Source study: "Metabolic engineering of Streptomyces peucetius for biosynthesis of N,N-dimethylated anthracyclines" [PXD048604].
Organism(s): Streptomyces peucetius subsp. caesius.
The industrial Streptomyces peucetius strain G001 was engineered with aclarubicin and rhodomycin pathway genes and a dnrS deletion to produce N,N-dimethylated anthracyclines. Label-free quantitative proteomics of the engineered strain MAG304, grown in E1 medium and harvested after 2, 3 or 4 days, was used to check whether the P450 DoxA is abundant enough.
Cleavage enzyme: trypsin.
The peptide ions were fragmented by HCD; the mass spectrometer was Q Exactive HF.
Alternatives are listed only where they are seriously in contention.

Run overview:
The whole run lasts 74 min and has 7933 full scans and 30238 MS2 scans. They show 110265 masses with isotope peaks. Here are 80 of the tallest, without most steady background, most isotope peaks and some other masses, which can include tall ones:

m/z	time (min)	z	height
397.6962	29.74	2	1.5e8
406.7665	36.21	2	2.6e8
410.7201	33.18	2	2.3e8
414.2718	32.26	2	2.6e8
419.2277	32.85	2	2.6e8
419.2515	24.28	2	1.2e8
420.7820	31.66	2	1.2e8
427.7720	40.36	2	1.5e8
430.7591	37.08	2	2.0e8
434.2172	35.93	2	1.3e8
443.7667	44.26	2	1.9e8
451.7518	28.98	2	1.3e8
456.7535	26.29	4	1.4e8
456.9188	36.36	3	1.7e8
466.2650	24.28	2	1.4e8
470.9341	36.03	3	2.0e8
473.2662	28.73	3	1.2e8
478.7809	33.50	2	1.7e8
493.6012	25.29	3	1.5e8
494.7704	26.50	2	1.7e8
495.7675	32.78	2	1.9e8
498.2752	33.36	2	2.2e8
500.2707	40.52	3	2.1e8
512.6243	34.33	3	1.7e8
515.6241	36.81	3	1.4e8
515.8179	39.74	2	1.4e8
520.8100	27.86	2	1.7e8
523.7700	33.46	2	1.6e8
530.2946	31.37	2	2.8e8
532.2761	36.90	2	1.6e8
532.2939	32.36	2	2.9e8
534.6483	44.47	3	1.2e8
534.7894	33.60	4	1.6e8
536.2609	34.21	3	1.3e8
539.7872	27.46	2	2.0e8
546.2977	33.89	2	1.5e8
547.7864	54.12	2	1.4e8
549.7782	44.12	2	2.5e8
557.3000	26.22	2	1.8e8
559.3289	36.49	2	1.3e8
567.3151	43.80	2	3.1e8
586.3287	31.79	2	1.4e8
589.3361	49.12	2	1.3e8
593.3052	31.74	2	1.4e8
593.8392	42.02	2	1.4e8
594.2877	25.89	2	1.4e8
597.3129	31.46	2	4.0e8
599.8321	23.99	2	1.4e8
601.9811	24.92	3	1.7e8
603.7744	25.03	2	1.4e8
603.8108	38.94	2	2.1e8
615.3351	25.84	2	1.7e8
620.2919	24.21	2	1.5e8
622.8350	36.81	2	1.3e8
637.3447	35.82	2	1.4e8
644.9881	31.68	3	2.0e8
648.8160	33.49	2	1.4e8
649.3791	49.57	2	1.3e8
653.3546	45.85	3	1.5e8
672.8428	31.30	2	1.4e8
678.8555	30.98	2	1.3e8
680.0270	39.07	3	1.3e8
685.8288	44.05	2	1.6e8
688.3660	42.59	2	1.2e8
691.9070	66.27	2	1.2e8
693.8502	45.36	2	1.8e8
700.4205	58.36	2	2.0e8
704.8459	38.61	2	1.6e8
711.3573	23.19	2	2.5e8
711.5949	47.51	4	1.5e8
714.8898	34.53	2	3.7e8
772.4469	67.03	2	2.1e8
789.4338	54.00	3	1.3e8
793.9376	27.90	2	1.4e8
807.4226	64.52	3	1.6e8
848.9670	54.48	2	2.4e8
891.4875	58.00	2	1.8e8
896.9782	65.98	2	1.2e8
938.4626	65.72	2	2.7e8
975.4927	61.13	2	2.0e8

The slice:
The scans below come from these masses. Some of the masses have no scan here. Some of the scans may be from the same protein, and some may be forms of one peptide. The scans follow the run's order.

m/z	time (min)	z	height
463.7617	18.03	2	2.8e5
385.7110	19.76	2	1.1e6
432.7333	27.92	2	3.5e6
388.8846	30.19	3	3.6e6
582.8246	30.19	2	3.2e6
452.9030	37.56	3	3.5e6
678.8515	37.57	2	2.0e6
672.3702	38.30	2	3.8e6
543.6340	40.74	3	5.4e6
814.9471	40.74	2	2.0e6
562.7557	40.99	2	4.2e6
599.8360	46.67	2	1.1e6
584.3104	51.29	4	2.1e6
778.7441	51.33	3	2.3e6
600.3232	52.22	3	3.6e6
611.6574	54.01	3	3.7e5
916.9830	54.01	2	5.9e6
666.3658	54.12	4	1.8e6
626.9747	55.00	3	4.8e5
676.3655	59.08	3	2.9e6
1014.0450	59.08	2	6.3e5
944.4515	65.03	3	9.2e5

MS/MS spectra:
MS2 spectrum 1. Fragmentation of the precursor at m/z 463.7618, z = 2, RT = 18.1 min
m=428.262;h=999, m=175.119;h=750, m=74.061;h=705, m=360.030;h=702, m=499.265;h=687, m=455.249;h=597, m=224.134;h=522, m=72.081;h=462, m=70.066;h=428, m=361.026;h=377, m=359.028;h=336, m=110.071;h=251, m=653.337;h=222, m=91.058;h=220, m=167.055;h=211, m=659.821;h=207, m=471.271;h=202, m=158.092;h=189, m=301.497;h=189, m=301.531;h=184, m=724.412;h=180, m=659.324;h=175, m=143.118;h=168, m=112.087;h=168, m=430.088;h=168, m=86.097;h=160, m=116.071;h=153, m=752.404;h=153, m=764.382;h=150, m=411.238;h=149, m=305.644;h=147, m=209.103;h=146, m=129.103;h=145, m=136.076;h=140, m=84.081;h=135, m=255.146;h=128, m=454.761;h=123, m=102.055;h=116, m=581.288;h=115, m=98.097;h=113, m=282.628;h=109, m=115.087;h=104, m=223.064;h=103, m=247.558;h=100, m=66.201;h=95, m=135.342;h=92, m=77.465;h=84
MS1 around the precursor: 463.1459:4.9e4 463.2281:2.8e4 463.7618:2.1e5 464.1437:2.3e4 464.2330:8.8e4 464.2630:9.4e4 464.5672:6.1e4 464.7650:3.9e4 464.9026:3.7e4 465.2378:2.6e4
Assigned peaks:
175.119,y1 +R
428.262,y4 +PGV
499.265,b5
653.337,b7 +PG
752.404,b8 +V
158.092,y1-NH3
411.238,y4-NH3
471.271,a5
724.412,a8
454.761,parent-H2O++
455.249,parent-NH3++
70.066,Imm-P
72.081,Imm-V
102.055,Imm-E
112.087,Imm-R-NH3
Peptide: RGVGEPGVR
Probability: 85%
Also possible: something unlisted, probability 15%

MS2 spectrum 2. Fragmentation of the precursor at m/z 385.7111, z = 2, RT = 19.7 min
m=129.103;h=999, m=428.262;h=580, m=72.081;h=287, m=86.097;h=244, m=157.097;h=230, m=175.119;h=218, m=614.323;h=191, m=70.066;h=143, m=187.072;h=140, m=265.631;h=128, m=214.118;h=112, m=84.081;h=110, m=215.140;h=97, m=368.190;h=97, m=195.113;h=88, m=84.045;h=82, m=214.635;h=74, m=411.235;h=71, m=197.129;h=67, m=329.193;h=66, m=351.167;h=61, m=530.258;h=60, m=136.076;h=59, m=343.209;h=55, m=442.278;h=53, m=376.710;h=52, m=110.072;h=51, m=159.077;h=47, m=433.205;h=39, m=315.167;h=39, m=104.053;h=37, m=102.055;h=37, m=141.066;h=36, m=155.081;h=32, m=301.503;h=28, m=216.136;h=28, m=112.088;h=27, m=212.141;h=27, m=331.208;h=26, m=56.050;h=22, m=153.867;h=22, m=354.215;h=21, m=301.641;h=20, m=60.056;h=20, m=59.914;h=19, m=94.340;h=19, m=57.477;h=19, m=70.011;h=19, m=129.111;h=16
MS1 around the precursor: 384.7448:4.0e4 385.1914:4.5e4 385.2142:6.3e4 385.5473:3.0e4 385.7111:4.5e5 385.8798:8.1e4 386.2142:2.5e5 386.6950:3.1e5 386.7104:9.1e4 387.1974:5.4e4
Assigned peaks:
175.119,y1 +R
331.208,y3 +GV
428.262,y4 +P
214.635,y4++
614.323,y6 +GE
157.097,b2 +GV
214.118,b3 +G
411.235,y4-NH3
129.103,a2
376.710,parent-H2O++
155.081,int. PG
159.077,int. GE-CO
187.072,int. GE
70.066,Imm-P
72.081,Imm-V
84.045,Imm-E-H2O
102.055,Imm-E
112.088,Imm-R-NH3
Peptide: GVGEPGVR
Probability: 95%

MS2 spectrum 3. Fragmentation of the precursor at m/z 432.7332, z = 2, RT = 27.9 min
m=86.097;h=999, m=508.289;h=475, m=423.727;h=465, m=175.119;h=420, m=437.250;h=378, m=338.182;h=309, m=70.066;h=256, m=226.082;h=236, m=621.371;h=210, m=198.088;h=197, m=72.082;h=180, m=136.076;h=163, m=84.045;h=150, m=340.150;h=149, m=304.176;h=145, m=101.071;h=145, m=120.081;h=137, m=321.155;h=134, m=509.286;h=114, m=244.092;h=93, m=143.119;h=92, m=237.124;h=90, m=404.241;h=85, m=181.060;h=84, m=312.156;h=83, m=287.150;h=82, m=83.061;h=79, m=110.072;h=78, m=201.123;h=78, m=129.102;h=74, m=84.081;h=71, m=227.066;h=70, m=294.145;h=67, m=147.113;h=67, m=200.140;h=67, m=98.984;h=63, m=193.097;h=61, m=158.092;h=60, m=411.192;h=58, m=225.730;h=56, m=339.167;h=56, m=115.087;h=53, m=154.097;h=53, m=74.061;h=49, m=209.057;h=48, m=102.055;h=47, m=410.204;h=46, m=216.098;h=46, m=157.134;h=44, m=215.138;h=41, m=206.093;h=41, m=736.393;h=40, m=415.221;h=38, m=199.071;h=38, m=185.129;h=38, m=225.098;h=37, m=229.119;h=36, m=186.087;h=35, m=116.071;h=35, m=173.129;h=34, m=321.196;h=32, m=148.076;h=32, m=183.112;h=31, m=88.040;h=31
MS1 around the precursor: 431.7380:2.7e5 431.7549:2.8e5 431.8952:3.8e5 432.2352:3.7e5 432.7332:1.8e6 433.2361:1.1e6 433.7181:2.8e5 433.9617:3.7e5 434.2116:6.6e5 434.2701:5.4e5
Assigned peaks:
175.119,y1 +R
338.182,y2 +Y
437.250,y3 +V
508.289,y4 +A
621.371,y5 +L
736.393,y6 +D
244.092,b2 +QD
158.092,y1-NH3
321.155,y2-NH3
226.082,b2-H2O
227.066,b2-NH3
339.167,b3-H2O
340.150,b3-NH3
410.204,b4-H2O
411.192,b4-NH3
101.071,a1
216.098,a2
423.727,parent-H2O++
157.134,int. LA-CO
185.129,int. LA
201.123,int. DL-CO
229.119,int. DL
72.082,Imm-V
84.045,Imm-Q-NH3
86.097,Imm-L/I
88.040,Imm-D
136.076,Imm-Y
Peptide: QDLAVYR
Probability: 99%

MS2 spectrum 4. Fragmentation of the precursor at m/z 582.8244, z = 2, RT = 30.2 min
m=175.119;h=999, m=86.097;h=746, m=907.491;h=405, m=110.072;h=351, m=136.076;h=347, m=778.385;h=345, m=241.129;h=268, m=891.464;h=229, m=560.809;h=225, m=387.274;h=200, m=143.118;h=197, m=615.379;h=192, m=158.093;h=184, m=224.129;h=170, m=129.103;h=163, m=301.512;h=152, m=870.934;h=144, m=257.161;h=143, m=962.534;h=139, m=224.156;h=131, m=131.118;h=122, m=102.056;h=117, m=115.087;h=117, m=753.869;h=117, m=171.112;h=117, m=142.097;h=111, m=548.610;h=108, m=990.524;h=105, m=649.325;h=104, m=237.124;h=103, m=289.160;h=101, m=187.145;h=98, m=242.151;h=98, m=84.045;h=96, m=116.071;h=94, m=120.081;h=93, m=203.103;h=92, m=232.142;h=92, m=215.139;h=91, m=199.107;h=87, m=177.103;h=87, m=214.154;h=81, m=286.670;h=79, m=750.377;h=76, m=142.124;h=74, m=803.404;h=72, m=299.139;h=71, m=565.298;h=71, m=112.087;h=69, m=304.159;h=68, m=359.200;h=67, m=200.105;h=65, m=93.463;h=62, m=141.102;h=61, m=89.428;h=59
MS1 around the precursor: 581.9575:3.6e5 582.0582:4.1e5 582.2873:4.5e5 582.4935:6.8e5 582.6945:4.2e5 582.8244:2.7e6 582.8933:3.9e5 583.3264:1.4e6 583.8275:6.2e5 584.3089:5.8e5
Assigned peaks:
175.119,y1 +R
387.274,y3 +IV
615.379,y5 +VE
907.491,y7 +EY
649.325,b5
778.385,b6 +E
891.464,b7 +I
990.524,b8 +V
158.093,y1-NH3
257.161,y2-NH3
241.129,b2-NH3
359.200,a3
750.377,a6
962.534,a8
84.045,Imm-E-H2O
86.097,Imm-L/I
102.056,Imm-E
112.087,Imm-R-NH3
136.076,Imm-Y
Peptide: TREYVEIVR
Probability: 99%

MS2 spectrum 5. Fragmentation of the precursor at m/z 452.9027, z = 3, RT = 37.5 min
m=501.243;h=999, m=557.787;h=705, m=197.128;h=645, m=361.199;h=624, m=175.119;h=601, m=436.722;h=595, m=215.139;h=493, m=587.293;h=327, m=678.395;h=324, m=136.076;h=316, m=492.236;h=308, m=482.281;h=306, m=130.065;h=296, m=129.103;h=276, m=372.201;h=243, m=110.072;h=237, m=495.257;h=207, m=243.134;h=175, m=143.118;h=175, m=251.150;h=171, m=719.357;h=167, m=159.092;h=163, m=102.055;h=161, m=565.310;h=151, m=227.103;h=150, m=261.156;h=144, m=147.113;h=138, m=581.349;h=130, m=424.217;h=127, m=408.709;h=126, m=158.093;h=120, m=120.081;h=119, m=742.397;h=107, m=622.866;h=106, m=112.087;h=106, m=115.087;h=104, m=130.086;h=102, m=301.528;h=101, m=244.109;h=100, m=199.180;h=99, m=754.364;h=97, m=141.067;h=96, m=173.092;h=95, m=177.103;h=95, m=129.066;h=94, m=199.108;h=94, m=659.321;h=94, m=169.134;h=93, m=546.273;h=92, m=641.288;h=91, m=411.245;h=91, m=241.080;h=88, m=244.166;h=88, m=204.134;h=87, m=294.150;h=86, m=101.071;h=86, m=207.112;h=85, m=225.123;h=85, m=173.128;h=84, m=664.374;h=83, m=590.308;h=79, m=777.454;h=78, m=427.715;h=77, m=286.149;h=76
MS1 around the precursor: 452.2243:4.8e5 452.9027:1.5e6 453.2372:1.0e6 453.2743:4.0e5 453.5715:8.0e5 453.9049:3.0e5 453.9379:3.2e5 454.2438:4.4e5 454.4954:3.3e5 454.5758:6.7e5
Assigned peaks:
175.119,y1 +R
361.199,y2 +W
587.293,y4 +PE
294.150,y4++
372.201,y5++ +R
436.722,y6++ +E
501.243,y7++ +E
557.787,y8++ +L
243.134,b2 +EL
158.093,y1-NH3
427.715,y6-H2O++
492.236,y7-H2O++
225.123,b2-H2O
102.055,a1
215.139,a2
199.108,int. PE-CO
227.103,int. PE
286.149,int. ER
112.087,Imm-R-NH3
159.092,Imm-W
Peptide: ELLEERPEWR
Probability: 99%

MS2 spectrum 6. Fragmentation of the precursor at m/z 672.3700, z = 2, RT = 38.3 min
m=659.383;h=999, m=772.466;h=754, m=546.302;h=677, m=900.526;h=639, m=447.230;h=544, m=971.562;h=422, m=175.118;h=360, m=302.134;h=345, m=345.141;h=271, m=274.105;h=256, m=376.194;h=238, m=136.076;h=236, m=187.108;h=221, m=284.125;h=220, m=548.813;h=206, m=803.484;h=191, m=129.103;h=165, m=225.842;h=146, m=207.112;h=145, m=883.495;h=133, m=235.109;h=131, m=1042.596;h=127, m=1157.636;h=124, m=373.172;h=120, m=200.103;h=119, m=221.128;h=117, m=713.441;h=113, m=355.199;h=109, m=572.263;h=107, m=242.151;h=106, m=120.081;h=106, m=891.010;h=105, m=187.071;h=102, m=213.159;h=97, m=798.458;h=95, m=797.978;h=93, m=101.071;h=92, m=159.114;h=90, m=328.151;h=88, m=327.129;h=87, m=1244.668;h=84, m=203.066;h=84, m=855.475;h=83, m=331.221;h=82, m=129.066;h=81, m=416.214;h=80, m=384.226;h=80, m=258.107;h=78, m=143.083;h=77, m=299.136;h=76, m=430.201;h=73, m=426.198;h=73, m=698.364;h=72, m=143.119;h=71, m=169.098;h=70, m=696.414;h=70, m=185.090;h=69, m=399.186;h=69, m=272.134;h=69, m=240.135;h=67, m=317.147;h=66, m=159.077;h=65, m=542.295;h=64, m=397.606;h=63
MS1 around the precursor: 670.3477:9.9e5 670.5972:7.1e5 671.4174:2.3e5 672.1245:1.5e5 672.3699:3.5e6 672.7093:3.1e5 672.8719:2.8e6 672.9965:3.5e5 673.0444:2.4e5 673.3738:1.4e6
Assigned peaks:
175.118,y1 +R
376.194,y3 +SN
447.230,y4 +A
546.302,y5 +V
659.383,y6 +L
772.466,y7 +I
900.526,y8 +Q
971.562,y9 +A
1042.596,y10 +A
1157.636,y11 +D
1244.668,y12 +S
187.108,b2 +VS
302.134,b3 +D
373.172,b4 +A
572.263,b6 +AQ
272.134,y2-NH3
430.201,y4-NH3
883.495,y8-NH3
169.098,b2-H2O
284.125,b3-H2O
426.198,b5-H2O
159.114,a2
143.083,int. AA
159.077,int. AS
187.071,int. DA
200.103,int. AQ
203.066,int. SD
213.159,int. LV
242.151,int. QI
258.107,int. DAA
274.105,int. SDA
345.141,int. SDAA
384.226,int. AAQI
101.071,Imm-Q
Peptide: VSDAAQILVASNR
Probability: 99%

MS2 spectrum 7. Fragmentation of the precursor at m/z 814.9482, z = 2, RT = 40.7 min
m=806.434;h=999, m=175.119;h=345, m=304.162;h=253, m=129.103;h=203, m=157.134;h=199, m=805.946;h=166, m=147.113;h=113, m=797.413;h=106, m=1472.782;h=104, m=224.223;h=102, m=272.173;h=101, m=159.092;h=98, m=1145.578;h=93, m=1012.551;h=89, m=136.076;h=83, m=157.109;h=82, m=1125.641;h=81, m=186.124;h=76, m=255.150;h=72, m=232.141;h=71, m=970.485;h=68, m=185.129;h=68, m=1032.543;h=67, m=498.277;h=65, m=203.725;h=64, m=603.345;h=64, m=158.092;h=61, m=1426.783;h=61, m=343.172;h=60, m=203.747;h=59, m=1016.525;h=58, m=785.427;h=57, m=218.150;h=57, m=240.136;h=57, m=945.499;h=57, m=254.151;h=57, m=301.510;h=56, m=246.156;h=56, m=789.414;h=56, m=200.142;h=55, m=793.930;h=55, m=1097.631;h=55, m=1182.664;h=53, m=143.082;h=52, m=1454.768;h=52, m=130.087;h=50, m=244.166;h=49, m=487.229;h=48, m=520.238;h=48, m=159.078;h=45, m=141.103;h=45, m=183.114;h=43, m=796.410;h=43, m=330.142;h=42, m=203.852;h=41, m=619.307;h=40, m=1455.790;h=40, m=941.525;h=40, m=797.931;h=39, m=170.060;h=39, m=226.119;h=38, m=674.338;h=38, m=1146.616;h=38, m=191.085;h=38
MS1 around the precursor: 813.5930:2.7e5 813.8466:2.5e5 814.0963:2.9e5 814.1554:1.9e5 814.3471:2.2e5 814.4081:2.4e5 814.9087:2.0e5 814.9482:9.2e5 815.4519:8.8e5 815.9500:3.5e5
Assigned peaks:
175.119,y1 +R
246.156,y2 +A
945.499,y10
1032.543,y11 +S
1472.782,y17
498.277,b6
941.525,b11
1012.551,b12 +A
1125.641,b13 +I
1182.664,b14 +G
1454.768,b17 +SNA
157.109,y1-H2O
158.092,y1-NH3
343.172,y3-NH3
487.229,y5-NH3
1426.783,a17
805.946,parent-H2O++
806.434,parent-NH3++
157.134,int. AI-CO
159.078,int. SA
185.129,int. AI
330.142,int. GSNA
Peptide: RGGGGLVSGLSAIGSNAR
Probability: 99%

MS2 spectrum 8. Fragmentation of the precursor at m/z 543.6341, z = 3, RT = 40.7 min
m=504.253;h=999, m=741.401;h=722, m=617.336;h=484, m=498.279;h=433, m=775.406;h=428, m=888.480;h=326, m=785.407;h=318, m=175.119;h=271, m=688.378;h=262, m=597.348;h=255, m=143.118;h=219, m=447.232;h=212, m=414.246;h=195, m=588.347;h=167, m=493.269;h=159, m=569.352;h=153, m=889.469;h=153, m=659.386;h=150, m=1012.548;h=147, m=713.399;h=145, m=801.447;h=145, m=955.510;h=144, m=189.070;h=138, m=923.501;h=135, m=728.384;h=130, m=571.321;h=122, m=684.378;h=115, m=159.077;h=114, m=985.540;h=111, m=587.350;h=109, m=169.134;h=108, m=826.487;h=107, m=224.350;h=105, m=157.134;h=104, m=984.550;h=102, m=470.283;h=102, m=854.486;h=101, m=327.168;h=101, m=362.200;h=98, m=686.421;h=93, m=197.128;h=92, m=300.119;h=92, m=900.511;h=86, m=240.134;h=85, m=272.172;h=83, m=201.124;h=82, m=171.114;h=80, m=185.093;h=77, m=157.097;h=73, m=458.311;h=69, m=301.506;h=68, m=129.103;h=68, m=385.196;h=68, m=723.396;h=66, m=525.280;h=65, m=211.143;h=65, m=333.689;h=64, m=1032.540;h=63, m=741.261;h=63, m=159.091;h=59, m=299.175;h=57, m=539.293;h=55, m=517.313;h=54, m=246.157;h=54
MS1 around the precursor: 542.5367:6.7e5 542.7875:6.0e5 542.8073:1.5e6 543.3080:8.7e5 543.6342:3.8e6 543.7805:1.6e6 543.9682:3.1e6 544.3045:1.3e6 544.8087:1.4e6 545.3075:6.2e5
The same neutral mass as scan 7, in a different charge state and at about the same time. Shared peaks include that scan's b6, b12, y1, y2 and y11.
Assigned peaks:
175.119,y1 +R
246.157,y2 +A
447.232,y4 +SN
504.253,y5 +G
617.336,y6 +I
688.378,y7 +A
775.406,y8 +S
1032.540,y11 +SGL
385.196,b5
498.279,b6 +L
597.348,b7 +V
299.175,b7++
684.378,b8 +S
741.401,b9 +G
854.486,b10 +L
1012.548,b12 +SA
728.384,y17-NH3++
333.689,b8-H2O++
723.396,b9-H2O
362.200,b9-H2O++
923.501,b11-H2O
470.283,a6
569.352,a7
826.487,a10
143.118,int. GL-CO
159.077,int. SA
171.114,int. GL
201.124,int. LS
Peptide: RGGGGLVSGLSAIGSNAR
Probability: 99%

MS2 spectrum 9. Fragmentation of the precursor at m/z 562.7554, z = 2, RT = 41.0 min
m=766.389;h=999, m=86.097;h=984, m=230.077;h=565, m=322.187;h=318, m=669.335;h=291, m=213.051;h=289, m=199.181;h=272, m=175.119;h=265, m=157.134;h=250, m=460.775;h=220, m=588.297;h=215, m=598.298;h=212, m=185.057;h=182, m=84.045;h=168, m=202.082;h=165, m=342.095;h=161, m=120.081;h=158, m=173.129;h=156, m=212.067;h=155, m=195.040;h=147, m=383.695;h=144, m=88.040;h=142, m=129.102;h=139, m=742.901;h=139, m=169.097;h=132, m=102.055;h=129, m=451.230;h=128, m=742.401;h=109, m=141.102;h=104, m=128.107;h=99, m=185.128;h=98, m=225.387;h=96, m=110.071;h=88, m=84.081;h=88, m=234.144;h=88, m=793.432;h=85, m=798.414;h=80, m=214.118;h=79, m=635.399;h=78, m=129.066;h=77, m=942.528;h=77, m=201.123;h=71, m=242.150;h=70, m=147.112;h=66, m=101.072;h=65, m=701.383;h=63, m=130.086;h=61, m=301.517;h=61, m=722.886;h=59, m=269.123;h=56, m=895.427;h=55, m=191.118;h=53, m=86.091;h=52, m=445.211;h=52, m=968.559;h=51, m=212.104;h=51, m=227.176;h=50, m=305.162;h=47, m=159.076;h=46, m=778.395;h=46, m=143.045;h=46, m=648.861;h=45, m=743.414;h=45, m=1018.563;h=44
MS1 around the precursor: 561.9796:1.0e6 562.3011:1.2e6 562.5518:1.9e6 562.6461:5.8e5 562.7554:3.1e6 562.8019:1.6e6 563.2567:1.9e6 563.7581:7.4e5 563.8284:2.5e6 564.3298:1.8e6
Assigned peaks:
175.119,y1 +R
322.187,y2 +F
451.230,y3 +E
598.298,y4 +F
669.335,y5 +A
766.389,y6 +P
383.695,y6++
895.427,y7 +E
230.077,b2 +DN
305.162,y2-NH3
212.067,b2-H2O
213.051,b2-NH3
342.095,b3-NH3
88.040,a1
202.082,a2
141.102,int. PA-CO
169.097,int. PA
445.211,int. EPAF
84.045,Imm-E-H2O
102.055,Imm-E
120.081,Imm-F
Peptide: DNEPAFEFR
Probability: 99%

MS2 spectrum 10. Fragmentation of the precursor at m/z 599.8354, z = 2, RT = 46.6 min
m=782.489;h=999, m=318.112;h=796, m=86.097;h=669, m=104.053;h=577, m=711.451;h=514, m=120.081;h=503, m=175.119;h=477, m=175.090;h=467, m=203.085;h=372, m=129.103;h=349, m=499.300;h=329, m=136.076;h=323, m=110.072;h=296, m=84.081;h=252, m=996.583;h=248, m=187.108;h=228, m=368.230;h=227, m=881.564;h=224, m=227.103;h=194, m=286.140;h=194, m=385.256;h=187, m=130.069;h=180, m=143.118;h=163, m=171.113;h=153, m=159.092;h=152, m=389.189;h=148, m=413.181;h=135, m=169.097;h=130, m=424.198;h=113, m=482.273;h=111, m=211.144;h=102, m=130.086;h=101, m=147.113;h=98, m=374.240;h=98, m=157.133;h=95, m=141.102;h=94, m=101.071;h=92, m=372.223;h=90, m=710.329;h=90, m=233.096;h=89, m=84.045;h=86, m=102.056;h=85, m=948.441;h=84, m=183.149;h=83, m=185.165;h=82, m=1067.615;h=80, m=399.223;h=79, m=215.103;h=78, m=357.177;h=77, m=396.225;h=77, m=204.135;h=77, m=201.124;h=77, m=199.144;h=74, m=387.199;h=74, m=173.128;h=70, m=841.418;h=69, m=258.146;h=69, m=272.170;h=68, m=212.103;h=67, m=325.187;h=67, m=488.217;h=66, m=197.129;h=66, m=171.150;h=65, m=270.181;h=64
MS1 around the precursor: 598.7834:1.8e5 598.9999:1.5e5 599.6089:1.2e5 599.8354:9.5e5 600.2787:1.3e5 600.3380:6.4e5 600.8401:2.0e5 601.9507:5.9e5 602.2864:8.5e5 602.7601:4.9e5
Assigned peaks:
175.119,y1 +R
385.256,y3 +PI
499.300,y4 +N
711.451,y6 +LV
782.489,y7 +A
881.564,y8 +V
996.583,y9 +D
1067.615,y10 +A
203.085,b2 +MA
318.112,b3 +D
488.217,b5 +VA
368.230,y3-NH3
482.273,y4-NH3
175.090,a2
143.118,int. VA-CO
171.113,int. VA
183.149,int. PI-CO
187.108,int. DV-CO
211.144,int. PI
212.103,int. NP
215.103,int. DV
286.140,int. ADV
325.187,int. NPI
357.177,int. ADVA
399.223,int. DVAL
86.097,Imm-L/I
104.053,Imm-M
Peptide: MADVALVNPIR
Probability: 99%

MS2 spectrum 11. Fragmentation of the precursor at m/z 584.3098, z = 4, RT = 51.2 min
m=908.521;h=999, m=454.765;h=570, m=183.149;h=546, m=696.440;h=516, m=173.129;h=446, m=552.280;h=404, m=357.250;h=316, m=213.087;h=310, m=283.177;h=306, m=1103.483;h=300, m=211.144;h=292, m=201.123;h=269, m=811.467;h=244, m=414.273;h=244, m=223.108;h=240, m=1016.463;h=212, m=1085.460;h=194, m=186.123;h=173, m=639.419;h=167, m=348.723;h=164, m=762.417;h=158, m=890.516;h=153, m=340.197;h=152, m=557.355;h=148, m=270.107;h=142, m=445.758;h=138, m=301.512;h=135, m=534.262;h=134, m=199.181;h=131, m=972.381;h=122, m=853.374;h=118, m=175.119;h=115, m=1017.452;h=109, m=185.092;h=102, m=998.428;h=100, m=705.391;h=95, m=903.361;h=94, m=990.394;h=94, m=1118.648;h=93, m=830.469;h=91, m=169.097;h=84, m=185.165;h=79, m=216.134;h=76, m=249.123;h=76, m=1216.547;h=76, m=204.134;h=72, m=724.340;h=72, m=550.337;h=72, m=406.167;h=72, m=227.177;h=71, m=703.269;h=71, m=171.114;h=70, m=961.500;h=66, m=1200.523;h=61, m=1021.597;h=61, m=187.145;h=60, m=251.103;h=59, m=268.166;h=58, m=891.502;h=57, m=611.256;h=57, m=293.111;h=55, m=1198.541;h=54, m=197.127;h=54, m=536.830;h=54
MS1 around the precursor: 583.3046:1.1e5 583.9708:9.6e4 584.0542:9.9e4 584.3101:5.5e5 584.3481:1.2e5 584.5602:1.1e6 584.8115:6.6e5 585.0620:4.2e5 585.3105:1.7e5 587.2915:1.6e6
Assigned peaks:
357.250,y3 +PIK
639.419,y6 +PGK
696.440,y7 +G
348.723,y7++
811.467,y8 +D
908.521,y9 +P
454.765,y9++
1021.597,y10 +L
1118.648,y11 +P
201.123,b2 +LS
1103.483,b9
890.516,y9-H2O
891.502,y9-NH3
445.758,y9-H2O++
1085.460,b9-H2O
1198.541,b10-H2O
173.129,a2
183.149,int. LP-CO
185.092,int. PD-CO
186.123,int. GK
211.144,int. LP
213.087,int. PD
223.108,int. SY-CO
251.103,int. SY
270.107,int. PDG
283.177,int. PGK
293.111,int. YE
340.197,int. GPGK
552.280,int. PDGPGK
Peptide: LSYEGEHWTLPLPDGPGKPIK
Probability: 90%

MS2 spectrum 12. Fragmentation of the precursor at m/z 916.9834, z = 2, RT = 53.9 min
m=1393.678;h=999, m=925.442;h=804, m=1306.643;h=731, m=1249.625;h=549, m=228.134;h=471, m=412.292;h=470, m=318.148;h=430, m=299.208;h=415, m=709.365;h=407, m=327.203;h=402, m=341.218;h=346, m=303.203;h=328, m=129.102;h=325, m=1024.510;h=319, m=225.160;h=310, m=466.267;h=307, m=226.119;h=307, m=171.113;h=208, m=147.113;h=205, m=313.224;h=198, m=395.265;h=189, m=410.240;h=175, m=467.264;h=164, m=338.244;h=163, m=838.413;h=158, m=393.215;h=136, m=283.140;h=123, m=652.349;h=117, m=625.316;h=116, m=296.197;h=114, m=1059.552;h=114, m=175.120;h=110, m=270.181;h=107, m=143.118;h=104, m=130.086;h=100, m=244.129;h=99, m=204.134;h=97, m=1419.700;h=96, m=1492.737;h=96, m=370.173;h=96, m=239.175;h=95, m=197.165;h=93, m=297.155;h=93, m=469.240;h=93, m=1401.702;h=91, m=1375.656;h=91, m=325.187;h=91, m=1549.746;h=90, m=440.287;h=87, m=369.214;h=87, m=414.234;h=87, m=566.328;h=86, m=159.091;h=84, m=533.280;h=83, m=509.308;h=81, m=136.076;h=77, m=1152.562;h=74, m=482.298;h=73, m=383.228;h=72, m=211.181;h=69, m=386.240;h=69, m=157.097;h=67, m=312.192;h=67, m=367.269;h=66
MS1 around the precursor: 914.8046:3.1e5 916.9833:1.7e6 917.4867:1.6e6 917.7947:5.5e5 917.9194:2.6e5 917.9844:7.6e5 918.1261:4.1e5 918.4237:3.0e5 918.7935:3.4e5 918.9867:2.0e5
Assigned peaks:
147.113,y1 +K
303.203,y3 +GV
466.267,y4 +Y
652.349,y5 +W
709.365,y6 +G
838.413,y7 +E
925.442,y8 +S
1024.510,y9 +V
1152.562,y10 +Q
1249.625,y11 +P
625.316,y11++
1306.643,y12 +G
1393.678,y13 +S
1492.737,y14 +V
171.113,b2 +LG
341.218,b4 +LG
440.287,b5 +V
129.102,y1-H2O
130.086,y1-NH3
1375.656,y13-H2O
509.308,b6-H2O
566.328,b7-H2O
143.118,a2
313.224,a4
412.292,a5
157.097,int. GV
226.119,int. PQ
228.134,int. QV
244.129,int. GVS
270.181,int. LGV
283.140,int. GPQ
325.187,int. PQV
327.203,int. GLGV
370.173,int. SGPQ
136.076,Imm-Y
159.091,Imm-W
Peptide: LGLGVSGPQVSEGWYGVK
Probability: 99%

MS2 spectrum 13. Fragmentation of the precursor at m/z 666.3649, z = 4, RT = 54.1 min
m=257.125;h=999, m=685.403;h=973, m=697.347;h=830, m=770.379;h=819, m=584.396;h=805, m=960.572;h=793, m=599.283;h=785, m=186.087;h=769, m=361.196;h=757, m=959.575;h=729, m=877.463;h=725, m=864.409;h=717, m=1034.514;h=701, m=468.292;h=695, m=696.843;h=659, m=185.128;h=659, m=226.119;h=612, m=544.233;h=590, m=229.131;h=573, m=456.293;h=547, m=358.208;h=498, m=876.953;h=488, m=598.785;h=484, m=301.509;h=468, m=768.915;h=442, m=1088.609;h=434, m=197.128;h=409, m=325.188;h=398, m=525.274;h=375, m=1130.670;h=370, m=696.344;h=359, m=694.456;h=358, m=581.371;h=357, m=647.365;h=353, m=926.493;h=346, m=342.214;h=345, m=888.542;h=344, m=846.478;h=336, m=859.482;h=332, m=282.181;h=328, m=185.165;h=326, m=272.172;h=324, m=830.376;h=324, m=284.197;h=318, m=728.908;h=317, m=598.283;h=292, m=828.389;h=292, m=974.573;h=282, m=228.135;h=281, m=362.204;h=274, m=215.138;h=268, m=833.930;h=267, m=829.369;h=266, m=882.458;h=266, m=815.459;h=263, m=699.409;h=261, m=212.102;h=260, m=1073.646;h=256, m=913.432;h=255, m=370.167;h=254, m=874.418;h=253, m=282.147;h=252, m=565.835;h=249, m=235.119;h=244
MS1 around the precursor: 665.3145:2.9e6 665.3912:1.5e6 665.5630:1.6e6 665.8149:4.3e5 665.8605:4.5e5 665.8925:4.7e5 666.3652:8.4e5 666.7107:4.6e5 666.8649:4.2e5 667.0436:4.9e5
Assigned peaks:
456.293,y4
584.396,y5 +K
699.409,y6 +D
846.478,y7 +F
974.573,y8 +K
1073.646,y9 +V
1130.670,y10 +G
565.835,y10++
647.365,y11++ +Y
768.915,y13++ +GW
876.953,y15++ +SE
926.493,y16++ +V
284.197,b3 +LGL
229.131,y2-NH3
342.214,y3-NH3
228.135,int. GLG
282.181,int. PLA
325.188,int. PQV
598.283,int. PQVSEG
599.283,int. PQVSEG 13C
Peptide: LGLGVSGPQVSEGWYGVKFDKPLAR as its M+2 isotope
Probability: 99%

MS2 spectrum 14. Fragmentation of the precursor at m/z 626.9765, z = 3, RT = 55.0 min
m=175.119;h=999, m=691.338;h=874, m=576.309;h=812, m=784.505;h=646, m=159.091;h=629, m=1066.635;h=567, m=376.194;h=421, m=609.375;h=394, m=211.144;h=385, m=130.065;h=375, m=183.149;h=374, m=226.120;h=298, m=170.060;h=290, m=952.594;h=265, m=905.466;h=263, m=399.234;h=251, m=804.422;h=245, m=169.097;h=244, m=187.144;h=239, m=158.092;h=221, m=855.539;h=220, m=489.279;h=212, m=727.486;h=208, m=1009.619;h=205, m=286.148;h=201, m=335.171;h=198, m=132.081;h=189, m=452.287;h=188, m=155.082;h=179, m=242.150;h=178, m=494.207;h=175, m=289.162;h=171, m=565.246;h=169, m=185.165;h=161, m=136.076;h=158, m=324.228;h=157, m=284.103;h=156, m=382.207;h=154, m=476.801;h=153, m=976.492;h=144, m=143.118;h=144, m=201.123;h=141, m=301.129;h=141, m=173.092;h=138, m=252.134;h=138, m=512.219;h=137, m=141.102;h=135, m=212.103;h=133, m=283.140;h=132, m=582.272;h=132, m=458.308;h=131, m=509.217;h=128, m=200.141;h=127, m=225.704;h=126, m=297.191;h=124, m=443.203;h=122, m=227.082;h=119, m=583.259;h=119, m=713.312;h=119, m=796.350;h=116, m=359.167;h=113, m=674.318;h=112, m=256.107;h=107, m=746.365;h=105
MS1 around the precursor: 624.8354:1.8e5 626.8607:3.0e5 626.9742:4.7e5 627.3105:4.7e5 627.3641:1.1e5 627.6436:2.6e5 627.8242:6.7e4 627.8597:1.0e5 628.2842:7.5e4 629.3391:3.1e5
Assigned peaks:
175.119,y1 +R
289.162,y3 +GG
376.194,y4 +S
489.279,y5 +L
576.309,y6 +S
691.338,y7 +D
804.422,y8 +L
905.466,y9 +T
226.120,b2 +QP
158.092,y1-NH3
359.167,y4-NH3
674.318,y7-NH3
512.219,b5-NH3
582.272,b6-H2O
583.259,b6-NH3
713.312,b7-H2O
Peptide: QPAMTAMTAATLDSLSGGR
Probability: 99%
Further peaks fit a co-eluting peptide: WGGPAGVGLLAVR (2+, m/z 626.86): b3 301.129, y4 458.308, y7 727.486, y8 784.505, y9 855.539, y10 952.594, y11 1009.619, y12 1066.635

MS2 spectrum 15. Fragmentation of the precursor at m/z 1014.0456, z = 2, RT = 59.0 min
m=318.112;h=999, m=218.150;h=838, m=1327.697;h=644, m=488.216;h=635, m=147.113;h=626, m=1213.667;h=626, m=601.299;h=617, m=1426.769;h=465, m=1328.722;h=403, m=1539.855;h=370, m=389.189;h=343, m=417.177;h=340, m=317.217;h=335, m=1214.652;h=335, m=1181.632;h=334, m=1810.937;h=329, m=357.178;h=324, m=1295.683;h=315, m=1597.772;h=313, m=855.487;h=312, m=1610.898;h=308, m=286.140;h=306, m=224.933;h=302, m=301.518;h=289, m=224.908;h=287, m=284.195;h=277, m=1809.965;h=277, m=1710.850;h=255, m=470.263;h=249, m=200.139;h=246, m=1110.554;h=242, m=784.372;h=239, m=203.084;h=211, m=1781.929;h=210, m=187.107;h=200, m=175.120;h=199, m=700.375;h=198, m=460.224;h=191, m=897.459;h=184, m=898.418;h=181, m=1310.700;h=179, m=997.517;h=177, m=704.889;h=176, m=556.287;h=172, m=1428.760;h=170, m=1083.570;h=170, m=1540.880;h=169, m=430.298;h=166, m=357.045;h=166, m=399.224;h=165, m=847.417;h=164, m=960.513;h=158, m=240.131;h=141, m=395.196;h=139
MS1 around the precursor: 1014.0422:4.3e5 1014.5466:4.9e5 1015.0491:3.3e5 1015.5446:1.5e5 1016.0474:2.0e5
Against scan 10, this peptide measures about 828.42 Da heavier. The peaks in common include that scan's b2, b3 and b5. Moved by the same mass: scan 10's y3 to 1213.667 (y11 here), y4 to 1327.697 (y12 here), y6 to 1539.855 (y14 here), y7 to 1610.898 (y15 here).
Assigned peaks:
147.113,y1 +K
218.150,y2 +A
317.217,y3 +V
430.298,y4 +L
1213.667,y11
1327.697,y12 +N
1426.769,y13 +V
1539.855,y14 +L
1610.898,y15 +A
855.487,y16++ +V
203.084,b2 +MA
318.112,b3 +D
417.177,b4 +V
488.216,b5 +A
601.299,b6 +L
700.375,b7 +V
1295.683,b12
1597.772,b15 +GMN
1710.850,b16 +L
1809.965,b17 +V
200.139,y2-H2O
1310.700,y12-NH3
704.889,y13-H2O++
847.417,b16-NH3++
460.224,a5
1781.929,a17
284.195,int. VAL
286.140,int. ADV
357.178,int. ADVA
399.224,int. DVAL
Peptide: MADVALVNPIRDGMNLVAK
Probability: 99%

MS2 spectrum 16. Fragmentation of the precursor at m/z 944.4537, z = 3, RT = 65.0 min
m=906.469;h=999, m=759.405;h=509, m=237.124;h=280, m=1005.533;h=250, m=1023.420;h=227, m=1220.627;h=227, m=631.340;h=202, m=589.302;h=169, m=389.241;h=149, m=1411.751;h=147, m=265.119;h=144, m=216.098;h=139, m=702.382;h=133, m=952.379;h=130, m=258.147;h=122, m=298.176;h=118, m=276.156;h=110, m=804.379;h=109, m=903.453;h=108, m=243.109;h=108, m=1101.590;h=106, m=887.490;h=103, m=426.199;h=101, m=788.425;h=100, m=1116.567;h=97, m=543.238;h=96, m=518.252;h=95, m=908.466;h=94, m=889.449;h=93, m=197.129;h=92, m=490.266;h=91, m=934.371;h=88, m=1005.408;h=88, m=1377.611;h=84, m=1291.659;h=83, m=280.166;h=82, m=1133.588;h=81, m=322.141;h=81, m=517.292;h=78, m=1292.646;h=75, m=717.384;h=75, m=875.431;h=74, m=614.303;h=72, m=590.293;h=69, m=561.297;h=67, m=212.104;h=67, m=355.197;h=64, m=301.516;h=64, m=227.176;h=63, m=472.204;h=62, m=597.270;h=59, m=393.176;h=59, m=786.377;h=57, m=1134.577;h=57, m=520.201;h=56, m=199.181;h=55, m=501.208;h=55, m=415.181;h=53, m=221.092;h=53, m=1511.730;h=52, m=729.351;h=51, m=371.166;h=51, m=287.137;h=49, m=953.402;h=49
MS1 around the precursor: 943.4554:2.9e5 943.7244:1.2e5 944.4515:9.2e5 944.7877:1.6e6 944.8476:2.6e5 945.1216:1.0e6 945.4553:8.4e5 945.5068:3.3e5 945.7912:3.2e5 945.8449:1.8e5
Assigned peaks:
276.156,y2 +EK
389.241,y3 +I
517.292,y4 +Q
631.340,y5 +N
702.382,y6 +A
759.405,y7 +G
906.469,y8 +F
1005.533,y9 +V
1133.588,y10 +Q
1220.627,y11 +S
1291.659,y12 +A
1511.730,y14 +GY
265.119,b2 +TY
952.379,b8
1023.420,b9 +A
1377.611,b13
258.147,y2-H2O
614.303,y5-NH3
889.449,y8-NH3
1116.567,y10-NH3
520.201,b5-H2O
934.371,b8-H2O
1005.408,b9-H2O
237.124,a2
197.129,int. PV
216.098,int. SQ
221.092,int. GY
243.109,int. NQ
280.166,int. PVT-H2O
287.137,int. ASQ
298.176,int. PVT
322.141,int. TGY
355.197,int. PVTG
371.166,int. GANQ
393.176,int. TGYA
415.181,int. PMW
472.204,int. GPMW
Peptide: TYTDGPMWAPVTGYASQVFGANQIEK
Probability: 99%

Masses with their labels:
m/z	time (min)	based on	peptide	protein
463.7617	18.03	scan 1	RGVGEPGVR	Trehalose-6-phosphate synthase (A0ABY6I7E3)
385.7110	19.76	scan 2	GVGEPGVR	Trehalose-6-phosphate synthase (A0ABY6I7E3)
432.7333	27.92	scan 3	QDLAVYR	Trehalose-6-phosphate synthase (A0ABY6I7E3)
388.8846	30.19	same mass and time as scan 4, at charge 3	TREYVEIVR	LLM class F420-dependent oxidoreductase (A0ABY6I5U7)
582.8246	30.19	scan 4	TREYVEIVR	LLM class F420-dependent oxidoreductase (A0ABY6I5U7)
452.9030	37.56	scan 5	ELLEERPEWR	Trehalose-6-phosphate synthase (A0ABY6I7E3)
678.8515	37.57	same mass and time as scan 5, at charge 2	ELLEERPEWR	Trehalose-6-phosphate synthase (A0ABY6I7E3)
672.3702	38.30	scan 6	VSDAAQILVASNR	Trehalose-6-phosphate synthase (A0ABY6I7E3)
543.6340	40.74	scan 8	RGGGGLVSGLSAIGSNAR	Trehalose-6-phosphate synthase (A0ABY6I7E3)
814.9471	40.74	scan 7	RGGGGLVSGLSAIGSNAR	Trehalose-6-phosphate synthase (A0ABY6I7E3)
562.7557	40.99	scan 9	DNEPAFEFR	Trehalose-6-phosphate synthase (A0ABY6I7E3)
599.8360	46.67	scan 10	MADVALVNPIR	Trehalose-6-phosphate synthase (A0ABY6I7E3)
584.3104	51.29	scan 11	LSYEGEHWTLPLPDGPGKPIK	LLM class F420-dependent oxidoreductase (A0ABY6I5U7)
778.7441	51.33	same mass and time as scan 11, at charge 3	LSYEGEHWTLPLPDGPGKPIK	LLM class F420-dependent oxidoreductase (A0ABY6I5U7)
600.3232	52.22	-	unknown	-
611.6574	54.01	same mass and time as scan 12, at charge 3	LGLGVSGPQVSEGWYGVK	LLM class F420-dependent oxidoreductase (A0ABY6I5U7)
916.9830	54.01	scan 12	LGLGVSGPQVSEGWYGVK	LLM class F420-dependent oxidoreductase (A0ABY6I5U7)
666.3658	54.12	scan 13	LGLGVSGPQVSEGWYGVKFDKPLAR as its M+2 isotope	LLM class F420-dependent oxidoreductase (A0ABY6I5U7)
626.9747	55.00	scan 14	QPAMTAMTAATLDSLSGGR	LLM class F420-dependent oxidoreductase (A0ABY6I5U7)
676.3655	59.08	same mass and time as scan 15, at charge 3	MADVALVNPIRDGMNLVAK	Trehalose-6-phosphate synthase (A0ABY6I7E3)
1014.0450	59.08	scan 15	MADVALVNPIRDGMNLVAK	Trehalose-6-phosphate synthase (A0ABY6I7E3)
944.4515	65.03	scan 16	TYTDGPMWAPVTGYASQVFGANQIEK	-

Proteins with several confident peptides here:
- Scans 1, 2, 3, 5, 6, 7, 8, 9, 10 and 15: 9 peptides of Trehalose-6-phosphate synthase (OGH68_16450, A0ABY6I7E3). These scans cover residues 2-14, 31-48, 66-74, 232-240, 311-320, 334-340 and 382-400 of its 485 residues.
- Scans 4, 11, 12, 13 and 14: 5 peptides of LLM class F420-dependent oxidoreductase (OGH68_07025, A0ABY6I5U7). These scans cover residues 70-88, 91-124 and 132-152 of its 349 residues.